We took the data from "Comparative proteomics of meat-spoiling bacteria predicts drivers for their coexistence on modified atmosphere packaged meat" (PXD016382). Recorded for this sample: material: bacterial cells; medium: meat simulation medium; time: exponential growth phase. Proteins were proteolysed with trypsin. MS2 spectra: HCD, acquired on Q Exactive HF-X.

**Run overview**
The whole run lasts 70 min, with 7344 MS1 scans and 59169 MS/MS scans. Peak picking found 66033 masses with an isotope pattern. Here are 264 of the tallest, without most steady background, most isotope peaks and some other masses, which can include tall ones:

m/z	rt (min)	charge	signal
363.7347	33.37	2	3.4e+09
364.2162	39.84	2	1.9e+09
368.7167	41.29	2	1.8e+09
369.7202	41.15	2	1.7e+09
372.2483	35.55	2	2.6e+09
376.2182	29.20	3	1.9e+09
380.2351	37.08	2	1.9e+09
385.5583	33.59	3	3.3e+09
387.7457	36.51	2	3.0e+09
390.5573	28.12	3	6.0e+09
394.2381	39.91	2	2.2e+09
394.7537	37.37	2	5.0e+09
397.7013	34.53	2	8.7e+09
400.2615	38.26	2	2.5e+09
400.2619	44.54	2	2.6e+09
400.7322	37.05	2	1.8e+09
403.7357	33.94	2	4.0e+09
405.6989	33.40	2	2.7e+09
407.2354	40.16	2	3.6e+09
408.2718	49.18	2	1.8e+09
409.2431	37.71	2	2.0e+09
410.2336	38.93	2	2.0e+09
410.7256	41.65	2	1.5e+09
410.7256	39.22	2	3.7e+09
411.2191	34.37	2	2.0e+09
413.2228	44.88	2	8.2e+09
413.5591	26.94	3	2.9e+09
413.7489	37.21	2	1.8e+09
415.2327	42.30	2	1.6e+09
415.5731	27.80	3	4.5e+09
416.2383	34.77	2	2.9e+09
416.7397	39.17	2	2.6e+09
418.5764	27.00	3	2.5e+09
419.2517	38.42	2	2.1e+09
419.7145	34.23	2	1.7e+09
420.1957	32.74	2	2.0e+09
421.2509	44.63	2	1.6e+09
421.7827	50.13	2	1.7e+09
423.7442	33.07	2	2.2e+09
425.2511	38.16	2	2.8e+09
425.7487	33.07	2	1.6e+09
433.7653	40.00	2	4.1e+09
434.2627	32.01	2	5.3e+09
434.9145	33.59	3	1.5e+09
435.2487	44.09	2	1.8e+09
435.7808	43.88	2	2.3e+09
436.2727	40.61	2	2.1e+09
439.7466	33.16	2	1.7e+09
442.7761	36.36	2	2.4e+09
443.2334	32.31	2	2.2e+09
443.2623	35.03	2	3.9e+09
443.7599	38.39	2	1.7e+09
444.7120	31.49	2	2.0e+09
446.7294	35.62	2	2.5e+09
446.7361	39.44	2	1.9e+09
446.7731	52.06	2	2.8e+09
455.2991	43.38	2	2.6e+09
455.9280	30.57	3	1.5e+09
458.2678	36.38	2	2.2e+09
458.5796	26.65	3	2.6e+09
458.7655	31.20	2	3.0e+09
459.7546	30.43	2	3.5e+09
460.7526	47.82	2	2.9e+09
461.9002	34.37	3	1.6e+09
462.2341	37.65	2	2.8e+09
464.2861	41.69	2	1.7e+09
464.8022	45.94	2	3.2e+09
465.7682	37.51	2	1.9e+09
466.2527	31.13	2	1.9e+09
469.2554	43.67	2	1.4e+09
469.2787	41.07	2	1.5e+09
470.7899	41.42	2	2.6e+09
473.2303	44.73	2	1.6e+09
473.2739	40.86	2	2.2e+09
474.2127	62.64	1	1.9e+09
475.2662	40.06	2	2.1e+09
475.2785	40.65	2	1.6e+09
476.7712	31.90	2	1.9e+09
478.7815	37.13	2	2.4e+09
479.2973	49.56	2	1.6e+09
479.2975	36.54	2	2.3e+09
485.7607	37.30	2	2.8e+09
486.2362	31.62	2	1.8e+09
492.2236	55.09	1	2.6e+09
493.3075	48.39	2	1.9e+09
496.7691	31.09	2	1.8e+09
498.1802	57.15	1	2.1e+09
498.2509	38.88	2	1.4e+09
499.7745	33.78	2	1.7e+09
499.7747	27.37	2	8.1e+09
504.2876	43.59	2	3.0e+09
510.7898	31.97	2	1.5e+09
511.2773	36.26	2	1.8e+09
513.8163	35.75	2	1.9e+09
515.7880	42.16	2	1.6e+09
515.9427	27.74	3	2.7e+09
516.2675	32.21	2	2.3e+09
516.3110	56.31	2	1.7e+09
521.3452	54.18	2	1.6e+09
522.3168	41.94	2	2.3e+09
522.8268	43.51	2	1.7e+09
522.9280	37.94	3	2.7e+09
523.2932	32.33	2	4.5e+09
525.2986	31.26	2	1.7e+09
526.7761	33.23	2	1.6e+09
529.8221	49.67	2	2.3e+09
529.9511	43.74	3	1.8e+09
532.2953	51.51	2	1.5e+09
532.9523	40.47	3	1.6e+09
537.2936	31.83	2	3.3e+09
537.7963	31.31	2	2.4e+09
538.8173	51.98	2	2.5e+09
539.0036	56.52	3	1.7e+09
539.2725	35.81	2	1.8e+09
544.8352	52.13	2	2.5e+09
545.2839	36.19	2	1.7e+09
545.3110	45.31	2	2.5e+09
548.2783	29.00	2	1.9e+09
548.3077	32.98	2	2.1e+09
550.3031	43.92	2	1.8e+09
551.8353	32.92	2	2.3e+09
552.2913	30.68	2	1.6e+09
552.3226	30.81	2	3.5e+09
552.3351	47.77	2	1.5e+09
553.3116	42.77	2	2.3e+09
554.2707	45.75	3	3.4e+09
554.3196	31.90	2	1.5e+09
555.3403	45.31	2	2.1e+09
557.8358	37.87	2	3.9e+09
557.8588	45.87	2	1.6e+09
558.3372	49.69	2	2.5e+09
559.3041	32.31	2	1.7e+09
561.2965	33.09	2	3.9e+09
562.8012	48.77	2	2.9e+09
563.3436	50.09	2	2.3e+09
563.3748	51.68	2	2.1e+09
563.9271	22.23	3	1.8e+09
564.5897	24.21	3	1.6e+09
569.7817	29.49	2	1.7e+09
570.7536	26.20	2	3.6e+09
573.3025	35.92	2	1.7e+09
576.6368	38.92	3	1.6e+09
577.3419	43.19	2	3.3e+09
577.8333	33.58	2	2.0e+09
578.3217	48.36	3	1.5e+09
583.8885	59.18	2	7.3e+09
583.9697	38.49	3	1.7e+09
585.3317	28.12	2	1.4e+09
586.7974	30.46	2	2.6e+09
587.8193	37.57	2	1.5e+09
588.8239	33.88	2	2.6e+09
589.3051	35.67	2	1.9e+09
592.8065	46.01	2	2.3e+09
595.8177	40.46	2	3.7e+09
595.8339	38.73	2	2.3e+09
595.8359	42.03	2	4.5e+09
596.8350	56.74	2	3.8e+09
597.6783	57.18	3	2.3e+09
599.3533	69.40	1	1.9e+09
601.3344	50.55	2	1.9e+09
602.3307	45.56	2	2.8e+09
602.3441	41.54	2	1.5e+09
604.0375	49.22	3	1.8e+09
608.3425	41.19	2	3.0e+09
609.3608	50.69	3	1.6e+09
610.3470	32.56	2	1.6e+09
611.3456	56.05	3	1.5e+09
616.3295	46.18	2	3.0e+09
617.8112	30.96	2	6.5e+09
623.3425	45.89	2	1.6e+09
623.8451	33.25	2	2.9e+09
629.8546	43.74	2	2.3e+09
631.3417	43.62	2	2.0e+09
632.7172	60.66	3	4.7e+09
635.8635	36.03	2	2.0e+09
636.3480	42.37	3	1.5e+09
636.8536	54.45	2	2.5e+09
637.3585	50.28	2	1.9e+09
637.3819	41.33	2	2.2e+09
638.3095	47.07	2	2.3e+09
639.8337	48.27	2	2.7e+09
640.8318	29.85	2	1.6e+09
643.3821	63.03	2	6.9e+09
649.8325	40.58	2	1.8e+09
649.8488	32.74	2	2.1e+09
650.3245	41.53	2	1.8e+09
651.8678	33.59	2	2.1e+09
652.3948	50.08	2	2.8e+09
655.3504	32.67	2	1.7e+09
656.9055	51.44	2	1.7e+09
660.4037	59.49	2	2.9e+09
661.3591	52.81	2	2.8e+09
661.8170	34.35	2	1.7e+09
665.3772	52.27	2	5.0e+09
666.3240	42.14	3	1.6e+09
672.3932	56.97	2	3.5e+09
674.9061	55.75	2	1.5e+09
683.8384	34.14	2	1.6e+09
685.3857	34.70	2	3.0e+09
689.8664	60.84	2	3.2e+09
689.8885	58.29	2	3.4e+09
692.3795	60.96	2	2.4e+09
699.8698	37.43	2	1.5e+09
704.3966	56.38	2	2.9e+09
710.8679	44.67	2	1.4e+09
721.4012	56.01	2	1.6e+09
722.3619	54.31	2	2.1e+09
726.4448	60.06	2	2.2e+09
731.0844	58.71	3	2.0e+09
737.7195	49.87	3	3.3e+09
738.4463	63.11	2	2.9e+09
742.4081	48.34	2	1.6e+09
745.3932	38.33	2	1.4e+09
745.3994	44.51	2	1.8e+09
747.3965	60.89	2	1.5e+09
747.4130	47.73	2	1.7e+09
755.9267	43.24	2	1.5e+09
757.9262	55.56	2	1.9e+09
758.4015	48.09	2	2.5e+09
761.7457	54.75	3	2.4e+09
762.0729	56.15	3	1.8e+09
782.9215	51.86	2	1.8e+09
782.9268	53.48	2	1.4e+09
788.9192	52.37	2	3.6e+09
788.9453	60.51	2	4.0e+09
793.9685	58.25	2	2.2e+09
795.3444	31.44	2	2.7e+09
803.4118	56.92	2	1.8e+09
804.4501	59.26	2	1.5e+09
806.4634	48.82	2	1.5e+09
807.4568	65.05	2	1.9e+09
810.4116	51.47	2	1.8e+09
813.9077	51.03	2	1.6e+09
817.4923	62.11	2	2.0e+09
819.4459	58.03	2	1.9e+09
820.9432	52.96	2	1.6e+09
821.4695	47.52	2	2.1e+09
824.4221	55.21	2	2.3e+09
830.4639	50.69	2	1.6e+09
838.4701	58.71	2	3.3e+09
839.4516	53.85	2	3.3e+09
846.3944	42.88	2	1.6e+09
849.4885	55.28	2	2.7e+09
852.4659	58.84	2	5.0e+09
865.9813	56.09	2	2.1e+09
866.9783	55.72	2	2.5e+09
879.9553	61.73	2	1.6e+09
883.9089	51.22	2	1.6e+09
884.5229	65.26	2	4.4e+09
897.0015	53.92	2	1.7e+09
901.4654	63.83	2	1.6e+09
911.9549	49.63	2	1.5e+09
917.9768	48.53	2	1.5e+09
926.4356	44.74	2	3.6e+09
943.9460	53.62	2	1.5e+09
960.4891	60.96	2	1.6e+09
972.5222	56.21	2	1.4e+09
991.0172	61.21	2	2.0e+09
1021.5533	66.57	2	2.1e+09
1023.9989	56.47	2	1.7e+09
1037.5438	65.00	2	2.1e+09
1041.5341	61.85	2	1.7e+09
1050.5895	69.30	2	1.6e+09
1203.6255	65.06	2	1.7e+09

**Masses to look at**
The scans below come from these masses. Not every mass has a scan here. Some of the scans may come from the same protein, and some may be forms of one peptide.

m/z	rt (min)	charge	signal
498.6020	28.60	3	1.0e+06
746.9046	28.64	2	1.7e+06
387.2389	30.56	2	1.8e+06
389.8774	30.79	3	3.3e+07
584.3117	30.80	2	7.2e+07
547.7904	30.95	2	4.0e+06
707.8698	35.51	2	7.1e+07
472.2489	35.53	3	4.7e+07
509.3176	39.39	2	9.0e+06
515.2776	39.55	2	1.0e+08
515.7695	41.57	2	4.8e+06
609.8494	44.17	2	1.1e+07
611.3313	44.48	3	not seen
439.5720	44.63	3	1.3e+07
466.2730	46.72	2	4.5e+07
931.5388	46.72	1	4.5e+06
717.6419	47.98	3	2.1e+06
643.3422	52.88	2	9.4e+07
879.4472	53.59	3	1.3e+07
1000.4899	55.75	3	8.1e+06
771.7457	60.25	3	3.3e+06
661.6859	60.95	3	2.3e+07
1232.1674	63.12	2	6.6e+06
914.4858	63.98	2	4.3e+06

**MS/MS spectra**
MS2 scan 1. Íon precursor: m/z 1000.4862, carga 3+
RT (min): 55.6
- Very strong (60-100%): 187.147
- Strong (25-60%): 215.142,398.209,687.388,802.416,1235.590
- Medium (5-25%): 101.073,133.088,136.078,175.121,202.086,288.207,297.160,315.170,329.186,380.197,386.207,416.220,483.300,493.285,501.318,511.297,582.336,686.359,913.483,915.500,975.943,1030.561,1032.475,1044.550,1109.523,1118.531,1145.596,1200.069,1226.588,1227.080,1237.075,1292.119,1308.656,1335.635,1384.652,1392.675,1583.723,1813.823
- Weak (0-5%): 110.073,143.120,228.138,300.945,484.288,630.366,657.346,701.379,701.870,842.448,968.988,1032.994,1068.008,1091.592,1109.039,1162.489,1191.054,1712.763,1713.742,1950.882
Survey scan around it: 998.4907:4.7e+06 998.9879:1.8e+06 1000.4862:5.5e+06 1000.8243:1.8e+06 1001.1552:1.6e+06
Marked peaks:
175.121  y(1) +R
288.207  y(2) +L
501.318  y(4) +NV
630.366  y(5) +E
687.388  y(6) +G
802.416  y(7) +D
915.500  y(8) +L
1044.550  y(9) +E
1145.596  y(10) +T
1308.656  y(11) +Y
1583.723  y(13) +C[+57.0215]D
1712.763  y(14) +E
1813.823  y(15) +T
1950.882  y(16) +H
975.943  y(16) 2+
1032.475  y(17) 2+ +I
1068.008  y(18) 2+ +A
1118.531  y(19) 2+ +T
1200.069  y(20) 2+ +Y
1235.590  y(21) 2+ +A
1292.119  y(22) 2+ +I
1335.635  y(23) 2+ +S
1392.675  y(24) 2+ +N
215.142  b(2) +TI
329.186  b(3) +N
416.220  b(4) +S
484.288  y(4)-NH3
1109.523  y(19)-H2O 2+
1191.054  y(20)-H2O 2+
1226.588  y(21)-H2O 2+
1227.080  y(21)-NH3 2+
398.209  b(4)-H2O
511.297  b(5)-H2O
582.336  b(6)-H2O
1030.561  b(10)-H2O
187.147  a(2)
202.086  int(NS)
228.138  int(IN)
297.160  int(INS-H2O)
315.170  int(INS)
386.207  int(NSIA)
110.073  imm. H
136.078  imm. Y
Assignment: TINSIAYTAIHTEC[+57.0215]DYTELDGENVLR picked at isotope +1
ID confidence: secure
From: 3-keto-disaccharide hydrolase domain-containing protein (BTBSAS_20183, A0A2X0QJF1)

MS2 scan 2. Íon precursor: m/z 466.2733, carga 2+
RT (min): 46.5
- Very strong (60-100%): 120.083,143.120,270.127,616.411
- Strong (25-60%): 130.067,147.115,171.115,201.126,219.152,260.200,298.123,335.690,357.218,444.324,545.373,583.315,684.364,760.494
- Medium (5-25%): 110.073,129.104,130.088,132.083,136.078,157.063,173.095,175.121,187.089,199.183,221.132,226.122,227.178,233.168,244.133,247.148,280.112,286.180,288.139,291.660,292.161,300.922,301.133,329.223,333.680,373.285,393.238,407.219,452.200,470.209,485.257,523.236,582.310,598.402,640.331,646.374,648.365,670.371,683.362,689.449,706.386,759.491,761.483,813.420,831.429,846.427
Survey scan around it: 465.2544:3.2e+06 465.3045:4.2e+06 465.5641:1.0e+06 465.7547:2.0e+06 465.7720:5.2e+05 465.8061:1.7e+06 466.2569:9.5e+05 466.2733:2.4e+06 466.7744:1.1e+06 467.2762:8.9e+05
Marked peaks:
147.115  y(1) +K
260.200  y(2) +I
373.285  y(3) +I
444.324  y(4) +A
545.373  y(5) +T
616.411  y(6) +A
129.104  y(1)-H2O
130.088  y(1)-NH3
598.402  y(6)-H2O
393.238  y(7)-NH3 2+
298.123  b(2)-H2O
470.209  b(4)-H2O
288.139  a(2)
226.122  int(ATA-H2O)
244.133  int(ATA)
286.180  int(TAI)
357.218  int(ATAI)
Assignment: EWATAIIK
ID confidence: secure
From: asparagine synthase (glutamine-hydrolyzing) (asnB, A0A1D2LRT6)

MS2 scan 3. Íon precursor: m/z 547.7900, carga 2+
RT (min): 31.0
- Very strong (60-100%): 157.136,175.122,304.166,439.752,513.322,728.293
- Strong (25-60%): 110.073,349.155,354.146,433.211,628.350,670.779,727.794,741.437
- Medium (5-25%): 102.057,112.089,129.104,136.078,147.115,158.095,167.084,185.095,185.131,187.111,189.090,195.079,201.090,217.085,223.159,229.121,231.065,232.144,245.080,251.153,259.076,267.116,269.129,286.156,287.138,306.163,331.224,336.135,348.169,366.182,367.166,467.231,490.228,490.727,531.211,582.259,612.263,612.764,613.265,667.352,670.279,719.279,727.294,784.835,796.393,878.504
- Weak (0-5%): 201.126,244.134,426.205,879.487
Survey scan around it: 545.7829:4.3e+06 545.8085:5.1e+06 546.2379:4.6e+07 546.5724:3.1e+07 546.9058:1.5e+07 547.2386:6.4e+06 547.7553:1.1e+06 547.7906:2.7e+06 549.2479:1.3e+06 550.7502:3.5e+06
Marked peaks:
175.122  y(1) +R
513.322  y(4) +PIQ
628.350  y(5) +D
741.437  y(6) +L
878.504  y(7) +H
439.752  y(7) 2+
217.085  b(2) +SE
354.146  b(3) +H
467.231  b(4) +L
582.259  b(5) +D
158.095  y(1)-NH3
286.156  y(2)-NH3
306.163  y(5)-NH3 2+
336.135  b(3)-H2O
189.090  a(2)
366.182  int(HLD)
102.057  imm. E
110.073  imm. H
112.089  imm. R-NH3
Assignment: SEHLDPIQR
ID confidence: secure
From: asparagine synthase (glutamine-hydrolyzing) (asnB, A0A1D2LRT6)

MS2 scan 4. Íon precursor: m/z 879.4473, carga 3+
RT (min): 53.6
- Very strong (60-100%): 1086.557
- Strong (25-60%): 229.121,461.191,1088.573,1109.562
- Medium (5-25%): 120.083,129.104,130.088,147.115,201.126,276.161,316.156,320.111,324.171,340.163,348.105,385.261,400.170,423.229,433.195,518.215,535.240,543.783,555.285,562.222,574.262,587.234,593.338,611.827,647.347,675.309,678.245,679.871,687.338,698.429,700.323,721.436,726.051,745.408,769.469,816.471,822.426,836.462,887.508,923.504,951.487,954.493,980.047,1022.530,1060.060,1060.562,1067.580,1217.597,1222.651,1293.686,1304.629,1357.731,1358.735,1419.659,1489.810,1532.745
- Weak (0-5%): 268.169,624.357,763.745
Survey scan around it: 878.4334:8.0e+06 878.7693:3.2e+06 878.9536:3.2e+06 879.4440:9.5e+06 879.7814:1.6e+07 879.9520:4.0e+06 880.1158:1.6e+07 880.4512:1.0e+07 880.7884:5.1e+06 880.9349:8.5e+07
Marked peaks:
147.115  y(1) +K
276.161  y(2) +E
423.229  y(3) +F
593.338  y(5) +AV
721.436  y(6) +K
836.462  y(7) +D
951.487  y(8) +D
1022.530  y(9) +A
1109.562  y(10) +S
555.285  y(10) 2+
1222.651  y(11) +I
611.827  y(11) 2+
1293.686  y(12) +A
647.347  y(12) 2+
1489.810  y(14) +PV
745.408  y(14) 2+
923.504  y(17) 2+ +NNK
980.047  y(18) 2+ +I
1060.060  y(19) 2+ +C[+57.0215]
1088.573  y(20) 2+ +G
763.745  y(21) 3+ +I
348.105  b(3) +C[+39.9949]GF
461.191  b(4) +I
518.215  b(5) +G
678.245  b(6) +C[+57.0215]
574.262  b(10) 2+
129.104  y(1)-H2O
130.088  y(1)-NH3
320.111  a(3)
433.195  a(4)
201.126  int(IS)
268.169  int(PVA)
120.083  imm. F
1060.562  y(19) 2+ isotope
Assignment: C[+39.9949]GFIGC[+57.0215]INNKPVAISADDKAVFEK
ID confidence: favoured
From: asparagine synthase (glutamine-hydrolyzing) (asnB, A0A1D2LRT6), if the peptide is right

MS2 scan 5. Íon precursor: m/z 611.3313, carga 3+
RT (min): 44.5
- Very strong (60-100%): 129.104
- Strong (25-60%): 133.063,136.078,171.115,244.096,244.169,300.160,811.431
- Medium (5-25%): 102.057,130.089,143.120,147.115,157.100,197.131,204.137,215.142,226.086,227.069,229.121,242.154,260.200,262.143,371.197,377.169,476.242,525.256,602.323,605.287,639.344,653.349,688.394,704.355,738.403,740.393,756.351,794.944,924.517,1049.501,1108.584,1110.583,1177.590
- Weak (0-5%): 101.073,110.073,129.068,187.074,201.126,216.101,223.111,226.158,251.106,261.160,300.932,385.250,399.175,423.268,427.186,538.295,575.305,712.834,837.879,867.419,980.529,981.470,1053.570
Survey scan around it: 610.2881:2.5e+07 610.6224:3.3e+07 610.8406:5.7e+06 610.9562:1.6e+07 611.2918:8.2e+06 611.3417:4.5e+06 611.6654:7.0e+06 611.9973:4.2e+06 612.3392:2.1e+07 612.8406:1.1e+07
Marked peaks:
147.115  y(1) +K
262.143  y(2) +D
377.169  y(3) +D
476.242  y(4) +V
605.287  y(5) +E
704.355  y(6) +V
867.419  y(7) +Y
981.470  y(8) +N
1177.590  y(10) +PV
653.349  y(11) 2+ +K
738.403  y(13) 2+ +GI
794.944  y(14) 2+ +I
244.096  b(2) +DQ
129.104  y(1)-H2O
130.089  y(1)-NH3
226.086  b(2)-H2O
227.069  b(2)-NH3
216.101  a(2)
101.073  imm. Q
102.057  imm. E
136.078  imm. Y
Assignment: DQIGIKPVNYVEVDDK
ID confidence: secure
From: asparagine synthase (glutamine-hydrolyzing) (asnB, A0A1D2LRT6)

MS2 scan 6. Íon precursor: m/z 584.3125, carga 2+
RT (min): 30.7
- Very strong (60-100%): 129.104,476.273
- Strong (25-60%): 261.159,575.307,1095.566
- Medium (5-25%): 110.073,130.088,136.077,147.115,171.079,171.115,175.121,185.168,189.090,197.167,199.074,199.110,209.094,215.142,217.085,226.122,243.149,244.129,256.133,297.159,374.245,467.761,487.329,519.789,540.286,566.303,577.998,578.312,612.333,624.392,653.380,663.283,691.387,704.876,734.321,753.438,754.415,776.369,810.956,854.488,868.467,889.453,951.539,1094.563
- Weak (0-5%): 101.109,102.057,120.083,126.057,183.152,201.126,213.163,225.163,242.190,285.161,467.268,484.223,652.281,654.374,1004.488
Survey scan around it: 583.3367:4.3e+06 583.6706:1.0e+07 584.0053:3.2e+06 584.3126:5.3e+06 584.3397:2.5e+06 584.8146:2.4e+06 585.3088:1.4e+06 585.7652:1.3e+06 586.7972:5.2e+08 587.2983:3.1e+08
Marked peaks:
147.115  y(1) +K
261.159  y(2) +N
374.245  y(3) +I
487.329  y(4) +L
624.392  y(5) +H
753.438  y(6) +E
854.488  y(7) +T
951.539  y(8) +P
476.273  y(8) 2+
519.789  y(9) 2+ +S
217.085  b(2) +ES
129.104  y(1)-H2O
130.088  y(1)-NH3
243.149  y(2)-H2O
244.129  y(2)-NH3
467.268  y(8)-H2O 2+
467.761  y(8)-NH3 2+
199.074  b(2)-H2O
663.283  b(6)-H2O
776.369  b(7)-H2O
889.453  b(8)-H2O
1004.488  b(9)-NH3
102.057  a(1)
189.090  a(2)
575.307  precursor-H2O 2+
171.115  int(PT-CO)
199.110  int(PT)
691.387  int(PTEHLI)
101.109  imm. K
110.073  imm. H
Assignment: ESPTEHLINK
ID confidence: secure
From: asparagine synthase (glutamine-hydrolyzing) (asnB, A0A1D2LRT6)
Another precursor seems to contribute: KLVANKPENTITYTR (3+, m/z 583.34): y(1) 175.121, b(2) 242.190, y(4) 540.286, y(6) 754.415, y(7) 868.467, y(9) 1094.563

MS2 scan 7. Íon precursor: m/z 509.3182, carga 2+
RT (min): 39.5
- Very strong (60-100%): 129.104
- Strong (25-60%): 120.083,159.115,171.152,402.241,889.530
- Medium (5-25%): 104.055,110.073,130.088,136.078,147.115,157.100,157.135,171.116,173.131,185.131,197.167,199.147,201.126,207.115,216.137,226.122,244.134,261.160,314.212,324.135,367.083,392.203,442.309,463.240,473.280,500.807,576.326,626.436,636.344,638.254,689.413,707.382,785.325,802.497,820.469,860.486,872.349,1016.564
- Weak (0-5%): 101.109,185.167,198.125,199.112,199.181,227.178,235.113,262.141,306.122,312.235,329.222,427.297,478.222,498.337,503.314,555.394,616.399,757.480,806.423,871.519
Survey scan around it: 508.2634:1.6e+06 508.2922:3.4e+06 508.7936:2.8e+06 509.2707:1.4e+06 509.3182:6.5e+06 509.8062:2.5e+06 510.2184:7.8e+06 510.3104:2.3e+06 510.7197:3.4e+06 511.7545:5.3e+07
Marked peaks:
147.115  y(1) +K
261.160  y(2) +N
392.203  y(3) +M
463.240  y(4) +A
576.326  y(5) +L
689.413  y(6) +L
802.497  y(7) +L
889.530  y(8) +S
216.137  b(2) +KS
329.222  b(3) +L
442.309  b(4) +L
555.394  b(5) +L
626.436  b(6) +A
757.480  b(7) +M
871.519  b(8) +N
129.104  y(1)-H2O
130.088  y(1)-NH3
244.134  y(2)-NH3
198.125  b(2)-H2O
199.112  b(2)-NH3
101.109  a(1)
500.807  precursor-NH3 2+
314.212  int(SLL)
427.297  int(SLLL)
104.055  imm. M
Assignment: KSLLLAMNK
ID confidence: secure
From: asparagine synthase (glutamine-hydrolyzing) (asnB, A0A1D2LRT6)

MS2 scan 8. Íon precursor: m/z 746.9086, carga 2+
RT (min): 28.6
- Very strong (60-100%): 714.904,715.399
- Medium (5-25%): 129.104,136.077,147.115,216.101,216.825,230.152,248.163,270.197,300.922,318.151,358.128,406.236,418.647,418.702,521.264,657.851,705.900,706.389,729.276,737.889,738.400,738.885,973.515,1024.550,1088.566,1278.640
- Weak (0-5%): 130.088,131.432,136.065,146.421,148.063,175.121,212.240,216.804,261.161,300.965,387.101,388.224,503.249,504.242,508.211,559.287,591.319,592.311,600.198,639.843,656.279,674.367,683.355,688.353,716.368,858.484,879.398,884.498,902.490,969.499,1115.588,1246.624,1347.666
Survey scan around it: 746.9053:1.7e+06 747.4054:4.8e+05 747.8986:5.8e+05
Marked peaks:
147.115  y(1) +K
248.163  y(2) +T
406.236  y(4) +GT
591.319  y(6) +AN
270.197  b(2) +RI
688.353  b(6)
902.490  b(8) +TI
129.104  y(1)-H2O
130.088  y(1)-NH3
230.152  y(2)-H2O
388.224  y(4)-H2O
503.249  y(5)-NH3
714.904  precursor-CH4SO 2+
715.399  precursor-CH4SO 2+ isotope
Assignment: RIPSSM[+15.9949]TIANGTTK
ID confidence: probable
From: asparagine synthase (glutamine-hydrolyzing) (asnB, A0A1D2LRT6)

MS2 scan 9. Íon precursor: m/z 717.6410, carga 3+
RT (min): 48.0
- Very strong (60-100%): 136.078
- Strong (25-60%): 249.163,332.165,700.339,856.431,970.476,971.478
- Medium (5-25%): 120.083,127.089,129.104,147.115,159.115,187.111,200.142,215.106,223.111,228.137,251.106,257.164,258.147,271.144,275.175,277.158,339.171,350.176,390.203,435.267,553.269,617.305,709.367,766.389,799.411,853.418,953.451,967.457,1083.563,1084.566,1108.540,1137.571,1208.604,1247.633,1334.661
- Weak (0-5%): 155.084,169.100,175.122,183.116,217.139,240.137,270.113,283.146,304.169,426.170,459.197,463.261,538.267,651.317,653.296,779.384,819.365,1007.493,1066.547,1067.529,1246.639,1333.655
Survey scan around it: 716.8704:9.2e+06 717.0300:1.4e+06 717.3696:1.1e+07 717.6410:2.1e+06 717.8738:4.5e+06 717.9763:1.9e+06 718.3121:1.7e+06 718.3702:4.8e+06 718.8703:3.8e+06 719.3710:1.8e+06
Marked peaks:
175.122  y(1) +R
819.365  y(13) 2+
155.084  b(2) +GP
270.113  b(3) +D
127.089  a(2)
120.083  imm. F
136.078  imm. Y
Assignment: GPDDEGYFYEDHISM[+15.9949]GFR
ID confidence: uncertain
From: asparagine synthase (glutamine-hydrolyzing) (asnB, A0A1D2LRT6), if the peptide is right

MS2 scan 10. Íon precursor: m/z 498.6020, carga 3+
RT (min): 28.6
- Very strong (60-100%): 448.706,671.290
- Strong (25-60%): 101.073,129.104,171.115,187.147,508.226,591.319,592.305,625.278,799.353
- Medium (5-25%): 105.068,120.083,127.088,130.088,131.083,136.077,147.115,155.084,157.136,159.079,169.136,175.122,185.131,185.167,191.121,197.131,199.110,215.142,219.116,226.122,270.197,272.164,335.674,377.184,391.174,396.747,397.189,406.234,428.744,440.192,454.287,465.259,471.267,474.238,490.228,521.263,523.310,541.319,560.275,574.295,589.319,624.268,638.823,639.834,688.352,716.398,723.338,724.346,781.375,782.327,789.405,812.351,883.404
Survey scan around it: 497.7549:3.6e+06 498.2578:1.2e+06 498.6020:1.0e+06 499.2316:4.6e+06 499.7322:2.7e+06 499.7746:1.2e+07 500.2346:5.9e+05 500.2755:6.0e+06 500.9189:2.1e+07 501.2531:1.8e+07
Against scan 8, the neutral mass is about 0.98 Da heavier. Recurring here: that scan's b(2), b(6), y(1) and y(4). Moved by the same mass: that scan's y(6) to 592.305.
Marked peaks:
147.115  y(1) +K
406.234  y(4) +GTT
521.263  y(5) +N[+0.9840]
592.305  y(6) +A
270.197  b(2) +RI
454.287  b(4) +PS
541.319  b(5) +S
688.352  b(6) +M[+15.9949]
789.405  b(7) +T
129.104  y(1)-H2O
130.088  y(1)-NH3
574.295  y(6)-H2O
127.088  b(2)-NH3 2+
175.122  b(3)-H2O 2+
523.310  b(5)-H2O
335.674  b(6)-H2O 2+
Assignment: RIPSSM[+15.9949]TIAN[+0.9840]GTTK
ID confidence: secure
From: asparagine synthase (glutamine-hydrolyzing) (asnB, A0A1D2LRT6)

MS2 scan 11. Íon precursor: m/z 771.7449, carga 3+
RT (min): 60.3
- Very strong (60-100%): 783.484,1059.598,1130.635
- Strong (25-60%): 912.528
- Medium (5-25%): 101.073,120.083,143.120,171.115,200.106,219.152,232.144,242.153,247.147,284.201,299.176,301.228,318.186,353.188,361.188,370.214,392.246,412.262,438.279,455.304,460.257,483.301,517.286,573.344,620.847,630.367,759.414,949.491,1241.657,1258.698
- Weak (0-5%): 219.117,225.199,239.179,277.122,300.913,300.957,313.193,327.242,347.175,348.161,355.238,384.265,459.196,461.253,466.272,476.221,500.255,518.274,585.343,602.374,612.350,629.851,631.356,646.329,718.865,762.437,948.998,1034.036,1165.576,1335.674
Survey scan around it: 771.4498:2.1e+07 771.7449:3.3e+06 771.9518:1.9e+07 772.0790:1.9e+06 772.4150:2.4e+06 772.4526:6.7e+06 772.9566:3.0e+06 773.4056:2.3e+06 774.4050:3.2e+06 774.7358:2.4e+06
Marked peaks:
949.491  y(8)
1165.576  y(10) +DT
1335.674  y(12) +GI
718.865  y(13) 2+ +T
1034.036  y(19) 2+
247.147  b(2) +VF
318.186  b(3) +A
1130.635  b(11)-H2O
219.152  a(2)
120.083  imm. F
Assignment: VFAVFAELTGIDTDTTKEEVK
ID confidence: probable
From: PTS trehalose transporter subunit IIBC (CNY62_07265, A0A1D2LGH0)
Another precursor seems to contribute: LGIQAFEPILVEGR (2+, m/z 771.45): b(2) 171.115, y(2) 232.144, b(3) 284.201, y(3) 361.188, b(4) 412.262, y(4) 460.257, y(5) 573.344, b(6) 630.367, b(7) 759.414, y(7) 783.484, y(8) 912.528, y(9) 1059.598

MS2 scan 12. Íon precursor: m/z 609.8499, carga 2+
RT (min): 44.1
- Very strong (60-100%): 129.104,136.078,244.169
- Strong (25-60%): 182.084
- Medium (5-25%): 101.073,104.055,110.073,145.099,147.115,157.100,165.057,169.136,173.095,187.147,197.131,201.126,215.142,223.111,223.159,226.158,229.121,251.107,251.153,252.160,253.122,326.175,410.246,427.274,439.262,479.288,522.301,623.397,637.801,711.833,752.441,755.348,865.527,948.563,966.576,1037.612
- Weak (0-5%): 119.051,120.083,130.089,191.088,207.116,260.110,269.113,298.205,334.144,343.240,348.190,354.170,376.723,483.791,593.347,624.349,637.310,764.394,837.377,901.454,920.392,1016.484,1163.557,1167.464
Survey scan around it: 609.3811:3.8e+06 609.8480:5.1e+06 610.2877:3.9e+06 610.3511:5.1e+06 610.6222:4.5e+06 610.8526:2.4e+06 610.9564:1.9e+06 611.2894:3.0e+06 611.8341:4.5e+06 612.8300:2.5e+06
Marked peaks:
182.084  y(1) +Y
253.122  y(2) +A
354.170  y(3) +T
427.274  b(4)
623.397  b(6) +PV
752.441  b(7) +E
376.723  b(7) 2+
865.527  b(8) +I
966.576  b(9) +T
483.791  b(9) 2+
1037.612  b(10) +A
410.246  b(4)-NH3
948.563  b(9)-H2O
326.175  int(PVE)
439.262  int(PVEI)
101.073  imm. Q
136.078  imm. Y
Assignment: KIGQPVEITAY
ID confidence: secure
From: asparagine synthase (glutamine-hydrolyzing) (asnB, A0A1D2LRT6)

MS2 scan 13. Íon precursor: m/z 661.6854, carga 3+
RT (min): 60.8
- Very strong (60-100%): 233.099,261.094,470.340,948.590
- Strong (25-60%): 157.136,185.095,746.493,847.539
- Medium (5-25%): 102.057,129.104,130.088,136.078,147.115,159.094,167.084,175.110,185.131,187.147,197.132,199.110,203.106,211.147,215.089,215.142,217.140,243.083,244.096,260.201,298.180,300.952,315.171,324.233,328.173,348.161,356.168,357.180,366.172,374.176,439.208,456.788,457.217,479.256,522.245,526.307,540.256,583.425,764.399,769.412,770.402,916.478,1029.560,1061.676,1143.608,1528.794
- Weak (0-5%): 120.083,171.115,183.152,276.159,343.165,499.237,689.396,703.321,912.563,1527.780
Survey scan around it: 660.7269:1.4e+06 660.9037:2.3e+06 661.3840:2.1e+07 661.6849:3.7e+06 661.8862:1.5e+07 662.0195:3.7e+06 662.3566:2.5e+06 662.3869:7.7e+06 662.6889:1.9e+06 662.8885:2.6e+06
Marked peaks:
147.115  y(1) +K
276.159  y(2) +E
526.307  y(4) +HI
769.412  y(6) +GW
916.478  y(7) +F
1029.560  y(8) +L
1143.608  y(9) +N
1527.780  y(12) +PTW
764.399  y(12) 2+
185.131  b(2) +LA
357.180  b(4) +GD
129.104  y(1)-H2O
130.088  y(1)-NH3
157.136  a(2)
102.057  imm. E
120.083  imm. F
159.094  imm. W
1528.794  y(12) isotope
Assignment: LAGDVPTWNLFGWHIEK
ID confidence: secure
From: PTS trehalose transporter subunit IIBC (CNY62_07265, A0A1D2LGH0)
Another precursor seems to contribute: EMITTYLPLLK (2+, m/z 661.38): y(2) 260.201, b(2) 261.094, b(3) 374.176, y(4) 470.340, y(5) 583.425, y(6) 746.493, y(7) 847.539, y(8) 948.590, y(9) 1061.676

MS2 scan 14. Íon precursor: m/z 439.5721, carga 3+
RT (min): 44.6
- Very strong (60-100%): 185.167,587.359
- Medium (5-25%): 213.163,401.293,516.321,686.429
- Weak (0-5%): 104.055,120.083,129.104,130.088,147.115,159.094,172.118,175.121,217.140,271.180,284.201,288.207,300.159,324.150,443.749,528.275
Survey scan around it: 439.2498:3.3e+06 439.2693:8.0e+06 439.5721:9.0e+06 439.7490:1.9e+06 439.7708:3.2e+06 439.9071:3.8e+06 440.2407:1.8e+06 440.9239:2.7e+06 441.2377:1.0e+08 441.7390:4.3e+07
Marked peaks:
147.115  y(1) +K
443.749  y(7) 2+
130.088  y(1)-NH3
528.275  y(8)-NH3 2+
217.140  a(2)
104.055  imm. M
120.083  imm. F
159.094  imm. W
Assignment: MIWHQVFVEK
ID confidence: uncertain
From: asparagine synthase (glutamine-hydrolyzing) (asnB, A0A1D2LRT6), if the peptide is right

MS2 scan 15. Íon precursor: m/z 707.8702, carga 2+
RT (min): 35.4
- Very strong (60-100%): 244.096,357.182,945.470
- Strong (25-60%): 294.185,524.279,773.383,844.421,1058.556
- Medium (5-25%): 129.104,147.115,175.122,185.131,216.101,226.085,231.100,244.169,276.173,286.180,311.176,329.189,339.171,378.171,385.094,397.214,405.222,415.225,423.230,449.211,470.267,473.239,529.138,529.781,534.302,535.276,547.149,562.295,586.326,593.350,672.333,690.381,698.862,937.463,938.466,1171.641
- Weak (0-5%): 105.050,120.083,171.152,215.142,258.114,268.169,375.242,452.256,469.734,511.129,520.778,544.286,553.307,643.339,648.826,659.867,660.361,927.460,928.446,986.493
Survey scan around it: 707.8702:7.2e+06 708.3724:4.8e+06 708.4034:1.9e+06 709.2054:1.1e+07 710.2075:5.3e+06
Marked peaks:
175.122  y(1) +R
276.173  y(2) +T
375.242  y(3) +V
535.276  y(4) +C[+57.0215]
672.333  y(5) +H
773.383  y(6) +T
844.421  y(7) +A
945.470  y(8) +T
473.239  y(8) 2+
1058.556  y(9) +I
529.781  y(9) 2+
1171.641  y(10) +I
586.326  y(10) 2+
244.096  b(2) +EN
357.182  b(3) +I
470.267  b(4) +I
927.460  y(8)-H2O
928.446  y(8)-NH3
520.778  y(9)-H2O 2+
226.085  b(2)-H2O
339.171  b(3)-H2O
452.256  b(4)-H2O
553.307  b(5)-H2O
216.101  a(2)
329.189  a(3)
698.862  precursor-H2O 2+
215.142  int(IT)
268.169  int(ITA-H2O)
286.180  int(ITA)
Assignment: ENIITATHC[+57.0215]VTR
ID confidence: secure
From: PTS trehalose transporter subunit IIBC (CNY62_07265, A0A1D2LGH0)

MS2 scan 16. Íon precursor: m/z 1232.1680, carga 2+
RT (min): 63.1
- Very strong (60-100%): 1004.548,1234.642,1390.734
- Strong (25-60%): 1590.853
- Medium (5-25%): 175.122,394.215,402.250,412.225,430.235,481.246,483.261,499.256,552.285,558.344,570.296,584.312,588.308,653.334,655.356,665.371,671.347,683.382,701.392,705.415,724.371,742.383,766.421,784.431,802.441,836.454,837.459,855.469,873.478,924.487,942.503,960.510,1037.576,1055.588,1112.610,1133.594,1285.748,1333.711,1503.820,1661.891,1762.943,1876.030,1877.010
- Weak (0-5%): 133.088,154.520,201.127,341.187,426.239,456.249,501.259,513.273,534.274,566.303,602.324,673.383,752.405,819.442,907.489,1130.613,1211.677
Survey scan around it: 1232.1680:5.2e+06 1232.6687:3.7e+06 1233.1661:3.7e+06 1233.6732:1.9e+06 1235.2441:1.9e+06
Marked peaks:
175.122  y(1) +R
402.250  y(3) +NL
558.344  y(5) +GV
705.415  y(6) +F
836.454  y(7) +M
907.489  y(8) +A
1004.548  y(9) +P
1133.594  y(10) +E
1234.642  y(11) +T
1333.711  y(12) +V
1390.734  y(13) +G
1503.820  y(14) +L
1590.853  y(15) +S
1661.891  y(16) +A
1762.943  y(17) +T
1876.030  y(18) +L
201.127  b(2) +SL
430.235  b(5) +AGT
588.308  b(7) +SA
701.392  b(8) +L
802.441  b(9) +T
873.478  b(10) +A
960.510  b(11) +S
1130.613  b(13) +LG
412.225  b(5)-H2O
499.256  b(6)-H2O
570.296  b(7)-H2O
683.382  b(8)-H2O
784.431  b(9)-H2O
855.469  b(10)-H2O
942.503  b(11)-H2O
1055.588  b(12)-H2O
1112.610  b(13)-H2O
1211.677  b(14)-H2O
Assignment: SLAGTSALTASLGVTEPAMFGVNLR
ID confidence: secure
From: PTS trehalose transporter subunit IIBC (CNY62_07265, A0A1D2LGH0)

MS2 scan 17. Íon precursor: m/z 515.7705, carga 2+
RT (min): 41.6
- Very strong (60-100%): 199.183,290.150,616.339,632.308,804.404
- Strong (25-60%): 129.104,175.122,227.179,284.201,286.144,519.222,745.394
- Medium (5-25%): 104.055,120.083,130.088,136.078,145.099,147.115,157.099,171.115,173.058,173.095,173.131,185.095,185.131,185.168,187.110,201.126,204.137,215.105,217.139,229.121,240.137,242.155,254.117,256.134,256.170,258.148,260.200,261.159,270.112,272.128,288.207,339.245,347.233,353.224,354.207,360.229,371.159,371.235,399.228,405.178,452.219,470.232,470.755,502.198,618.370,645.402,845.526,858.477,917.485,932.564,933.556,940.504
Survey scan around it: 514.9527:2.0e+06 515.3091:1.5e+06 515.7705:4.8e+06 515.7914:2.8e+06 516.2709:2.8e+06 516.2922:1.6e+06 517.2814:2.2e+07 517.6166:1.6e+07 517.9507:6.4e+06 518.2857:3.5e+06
Marked peaks:
175.122  y(1) +R
290.150  y(2) +D
405.178  y(3) +N[+0.9840]
519.222  y(4) +N
632.308  y(5) +L
745.394  y(6) +L
858.477  y(7) +L
173.058  b(2) +GD
286.144  b(3) +L
399.228  b(4) +L
502.198  y(4)-NH3
258.148  a(3)
371.235  a(4)
Assignment: GDLLLNN[+0.9840]DR
ID confidence: secure
From: asparagine synthase (glutamine-hydrolyzing) (asnB, A0A1D2LRT6)

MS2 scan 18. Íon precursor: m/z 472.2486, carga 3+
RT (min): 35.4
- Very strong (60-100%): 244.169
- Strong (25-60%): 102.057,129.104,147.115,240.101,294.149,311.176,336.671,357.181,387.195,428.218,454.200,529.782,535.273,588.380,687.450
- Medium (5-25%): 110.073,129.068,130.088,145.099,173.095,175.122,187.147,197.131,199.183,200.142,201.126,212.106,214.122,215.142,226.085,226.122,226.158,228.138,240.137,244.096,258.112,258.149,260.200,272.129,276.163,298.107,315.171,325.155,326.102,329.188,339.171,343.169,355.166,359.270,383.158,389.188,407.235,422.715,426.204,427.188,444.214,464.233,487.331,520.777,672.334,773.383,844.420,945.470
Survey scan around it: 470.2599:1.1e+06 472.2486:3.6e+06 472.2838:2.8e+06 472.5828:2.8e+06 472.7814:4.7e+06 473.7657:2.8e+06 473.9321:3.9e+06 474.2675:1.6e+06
Same neutral mass as scan 15, in a different charge state and at about the same time. The peaks in common include that scan's b(3), y(1), y(4), y(5), y(6), y(7), y(8) and y(9) 2+.
Marked peaks:
175.122  y(1) +R
535.273  y(4) +C[+57.0215]VT
672.334  y(5) +H
336.671  y(5) 2+
773.383  y(6) +T
387.195  y(6) 2+
844.420  y(7) +A
422.715  y(7) 2+
945.470  y(8) +T
529.782  y(9) 2+ +I
244.096  b(2) +EN
357.181  b(3) +I
464.233  y(8)-H2O 2+
520.777  y(9)-H2O 2+
226.085  b(2)-H2O
339.171  b(3)-H2O
102.057  a(1)
329.188  a(3)
110.073  imm. H
Assignment: ENIITATHC[+57.0215]VTR
ID confidence: secure
From: PTS trehalose transporter subunit IIBC (CNY62_07265, A0A1D2LGH0)

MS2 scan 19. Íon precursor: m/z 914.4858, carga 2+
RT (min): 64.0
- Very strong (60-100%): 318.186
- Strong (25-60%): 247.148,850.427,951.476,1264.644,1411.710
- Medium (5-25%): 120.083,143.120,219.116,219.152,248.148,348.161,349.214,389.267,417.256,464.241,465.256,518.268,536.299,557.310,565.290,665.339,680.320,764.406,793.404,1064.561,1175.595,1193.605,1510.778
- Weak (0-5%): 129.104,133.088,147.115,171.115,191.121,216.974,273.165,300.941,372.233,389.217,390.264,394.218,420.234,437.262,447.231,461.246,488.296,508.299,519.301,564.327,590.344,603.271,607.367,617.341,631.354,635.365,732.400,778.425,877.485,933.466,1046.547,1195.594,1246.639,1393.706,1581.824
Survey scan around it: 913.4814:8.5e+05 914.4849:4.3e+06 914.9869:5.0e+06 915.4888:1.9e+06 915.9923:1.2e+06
Compared with scan 11, this peptide measures about 485.26 Da lighter. Recurring here: scan 11's b(2) and b(3). Moved by the same mass: scan 11's y(8) to 464.241 (y(4) here), y(10) to 680.320 (y(6) here), y(12) to 850.427 (y(8) here).
Marked peaks:
147.115  y(1) +K
349.214  y(3) +TT
464.241  y(4) +D
565.290  y(5) +T
680.320  y(6) +D
793.404  y(7) +I
850.427  y(8) +G
951.476  y(9) +T
1064.561  y(10) +L
1193.605  y(11) +E
1264.644  y(12) +A
1411.710  y(13) +F
1510.778  y(14) +V
1581.824  y(15) +A
247.148  b(2) +VF
318.186  b(3) +A
417.256  b(4) +V
564.327  b(5) +F
635.365  b(6) +A
764.406  b(7) +E
129.104  y(1)-H2O
933.466  y(9)-H2O
1046.547  y(10)-H2O
1175.595  y(11)-H2O
1246.639  y(12)-H2O
1393.706  y(13)-H2O
219.152  a(2)
607.367  a(6)
143.120  int(AV-CO)
171.115  int(AV)
191.121  int(FA-CO)
219.116  int(FA)
348.161  int(FAE)
447.231  int(VFAE)
461.246  int(FAEL)
465.256  int(FAVF)
120.083  imm. F
Assignment: VFAVFAELTGIDTDTTK
ID confidence: secure
From: PTS trehalose transporter subunit IIBC (CNY62_07265, A0A1D2LGH0)

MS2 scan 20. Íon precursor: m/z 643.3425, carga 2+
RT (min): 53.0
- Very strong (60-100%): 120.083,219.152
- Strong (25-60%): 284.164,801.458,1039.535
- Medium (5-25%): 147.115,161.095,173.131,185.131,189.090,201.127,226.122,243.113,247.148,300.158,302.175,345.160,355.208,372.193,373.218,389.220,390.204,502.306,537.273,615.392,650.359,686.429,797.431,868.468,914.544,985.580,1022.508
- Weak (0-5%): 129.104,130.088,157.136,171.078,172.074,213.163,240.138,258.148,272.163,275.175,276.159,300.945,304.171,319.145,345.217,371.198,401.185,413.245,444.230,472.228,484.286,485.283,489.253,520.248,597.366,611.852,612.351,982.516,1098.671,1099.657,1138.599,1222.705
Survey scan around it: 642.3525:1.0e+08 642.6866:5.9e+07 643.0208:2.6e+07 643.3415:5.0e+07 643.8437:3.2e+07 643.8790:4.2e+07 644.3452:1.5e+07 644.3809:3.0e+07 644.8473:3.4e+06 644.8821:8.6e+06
Marked peaks:
147.115  y(1) +K
276.159  y(2) +E
390.204  y(3) +N
537.273  y(4) +F
650.359  y(5) +I
797.431  y(6) +F
868.468  y(7) +A
982.516  y(8) +N
1039.535  y(9) +G
1138.599  y(10) +V
247.148  b(2) +FV
304.171  b(3) +G
489.253  b(5) +NA
129.104  y(1)-H2O
130.088  y(1)-NH3
258.148  y(2)-H2O
372.193  y(3)-H2O
520.248  y(4)-NH3
1022.508  y(9)-NH3
401.185  b(4)-NH3
472.228  b(5)-NH3
219.152  a(2)
172.074  int(GN)
243.113  int(GNA)
120.083  imm. F
Assignment: FVGNAFIFNEK
ID confidence: secure
From: asparagine synthase (glutamine-hydrolyzing) (asnB, A0A1D2LRT6)
Another precursor seems to contribute: TSLAIDAIINQK (2+, m/z 643.88): b(2) 189.090, y(2) 275.175, b(3) 302.175, y(3) 389.220, y(4) 502.306, y(5) 615.392, y(6) 686.429, y(7) 801.458, y(8) 914.544, y(9) 985.580, y(10) 1098.671

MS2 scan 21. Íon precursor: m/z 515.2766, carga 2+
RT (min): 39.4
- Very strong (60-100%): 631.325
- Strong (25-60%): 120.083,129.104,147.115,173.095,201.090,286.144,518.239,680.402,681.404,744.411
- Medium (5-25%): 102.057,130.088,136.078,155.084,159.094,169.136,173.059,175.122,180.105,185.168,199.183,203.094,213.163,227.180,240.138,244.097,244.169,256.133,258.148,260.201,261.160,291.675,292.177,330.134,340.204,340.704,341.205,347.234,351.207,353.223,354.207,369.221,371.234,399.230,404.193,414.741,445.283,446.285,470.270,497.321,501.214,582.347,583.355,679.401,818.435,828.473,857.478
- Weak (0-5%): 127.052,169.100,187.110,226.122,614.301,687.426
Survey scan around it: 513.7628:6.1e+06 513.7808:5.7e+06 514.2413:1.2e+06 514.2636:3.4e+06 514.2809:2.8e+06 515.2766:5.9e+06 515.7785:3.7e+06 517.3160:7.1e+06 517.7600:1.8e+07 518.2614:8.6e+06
Relative to scan 17, the neutral mass is about 0.99 Da lighter. The peaks in common include scan 17's b(2), b(3), b(4) and y(1). Moved by the same mass: that scan's y(3) to 404.193, y(4) to 518.239, y(5) to 631.325, y(6) to 744.411.
Marked peaks:
175.122  y(1) +R
404.193  y(3) +ND
518.239  y(4) +N
631.325  y(5) +L
744.411  y(6) +L
173.059  b(2) +GD
286.144  b(3) +L
399.230  b(4) +L
501.214  y(4)-NH3
614.301  y(5)-NH3
258.148  a(3)
371.234  a(4)
Assignment: GDLLLNNDR
ID confidence: secure
From: asparagine synthase (glutamine-hydrolyzing) (asnB, A0A1D2LRT6)

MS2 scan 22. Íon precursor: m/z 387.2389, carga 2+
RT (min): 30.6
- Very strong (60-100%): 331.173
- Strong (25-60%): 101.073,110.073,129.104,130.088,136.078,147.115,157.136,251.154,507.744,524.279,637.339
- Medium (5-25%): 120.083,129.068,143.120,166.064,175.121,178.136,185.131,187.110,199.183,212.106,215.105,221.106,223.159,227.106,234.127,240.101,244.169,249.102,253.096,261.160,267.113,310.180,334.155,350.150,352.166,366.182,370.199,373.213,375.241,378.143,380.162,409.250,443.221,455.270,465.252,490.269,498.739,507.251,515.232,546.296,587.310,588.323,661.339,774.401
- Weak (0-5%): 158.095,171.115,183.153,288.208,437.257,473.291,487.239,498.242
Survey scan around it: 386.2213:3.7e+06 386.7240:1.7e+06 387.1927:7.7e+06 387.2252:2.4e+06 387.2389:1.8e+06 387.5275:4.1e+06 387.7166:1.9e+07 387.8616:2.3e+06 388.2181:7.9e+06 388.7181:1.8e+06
Marked peaks: no ion series assigned
Assignment: unidentified

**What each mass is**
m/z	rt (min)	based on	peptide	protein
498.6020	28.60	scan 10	RIPSSM[+15.9949]TIAN[+0.9840]GTTK	asnB
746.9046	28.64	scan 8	RIPSSM[+15.9949]TIANGTTK	asnB
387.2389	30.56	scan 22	unknown	-
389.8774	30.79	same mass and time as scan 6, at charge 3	ESPTEHLINK	asnB
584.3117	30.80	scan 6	ESPTEHLINK	asnB
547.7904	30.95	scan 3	SEHLDPIQR	asnB
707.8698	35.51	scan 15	ENIITATHC[+57.0215]VTR	PTS trehalose transporter subunit IIBC (A0A1D2LGH0)
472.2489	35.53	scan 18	ENIITATHC[+57.0215]VTR	PTS trehalose transporter subunit IIBC (A0A1D2LGH0)
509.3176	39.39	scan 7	KSLLLAMNK	asnB
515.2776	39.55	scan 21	GDLLLNNDR	asnB
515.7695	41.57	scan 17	GDLLLNN[+0.9840]DR	asnB
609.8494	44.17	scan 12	KIGQPVEITAY	asnB
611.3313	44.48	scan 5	DQIGIKPVNYVEVDDK	asnB
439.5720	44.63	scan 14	MIWHQVFVEK (uncertain)	asnB, if the peptide is right
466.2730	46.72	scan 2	EWATAIIK	asnB
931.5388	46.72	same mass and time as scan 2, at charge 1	EWATAIIK	asnB
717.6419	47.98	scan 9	GPDDEGYFYEDHISM[+15.9949]GFR (uncertain)	asnB, if the peptide is right
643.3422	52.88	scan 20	FVGNAFIFNEK	asnB
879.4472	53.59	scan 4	C[+39.9949]GFIGC[+57.0215]INNKPVAISADDKAVFEK (uncertain)	asnB, if the peptide is right
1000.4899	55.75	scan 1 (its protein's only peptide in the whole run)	TINSIAYTAIHTEC[+57.0215]DYTELDGENVLR picked at isotope +1	3-keto-disaccharide hydrolase domain-containing protein (A0A2X0QJF1) (rests on one peptide)
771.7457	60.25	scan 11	VFAVFAELTGIDTDTTKEEVK	PTS trehalose transporter subunit IIBC (A0A1D2LGH0)
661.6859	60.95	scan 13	LAGDVPTWNLFGWHIEK	PTS trehalose transporter subunit IIBC (A0A1D2LGH0)
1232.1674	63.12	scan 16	SLAGTSALTASLGVTEPAMFGVNLR	PTS trehalose transporter subunit IIBC (A0A1D2LGH0)
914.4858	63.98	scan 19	VFAVFAELTGIDTDTTK	PTS trehalose transporter subunit IIBC (A0A1D2LGH0)

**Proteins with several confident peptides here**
- Scans 2, 3, 5, 6, 7, 8, 10, 12, 17, 20 and 21: 9 peptides of asparagine synthase (glutamine-hydrolyzing) (asnB, A0A1D2LRT6). These scans cover residues 142-157, 165-173, 212-222, 423-433, 459-467, 479-487, 511-524 and 561-578 of its 633 residues. Scans 4, 9 and 14 may belong here too.
- Scans 11, 13, 15, 16, 18 and 19: 5 peptides of PTS trehalose transporter subunit IIBC (CNY62_07265, A0A1D2LGH0). These scans cover residues 19-30, 74-94, 213-229 and 373-397 of its 471 residues.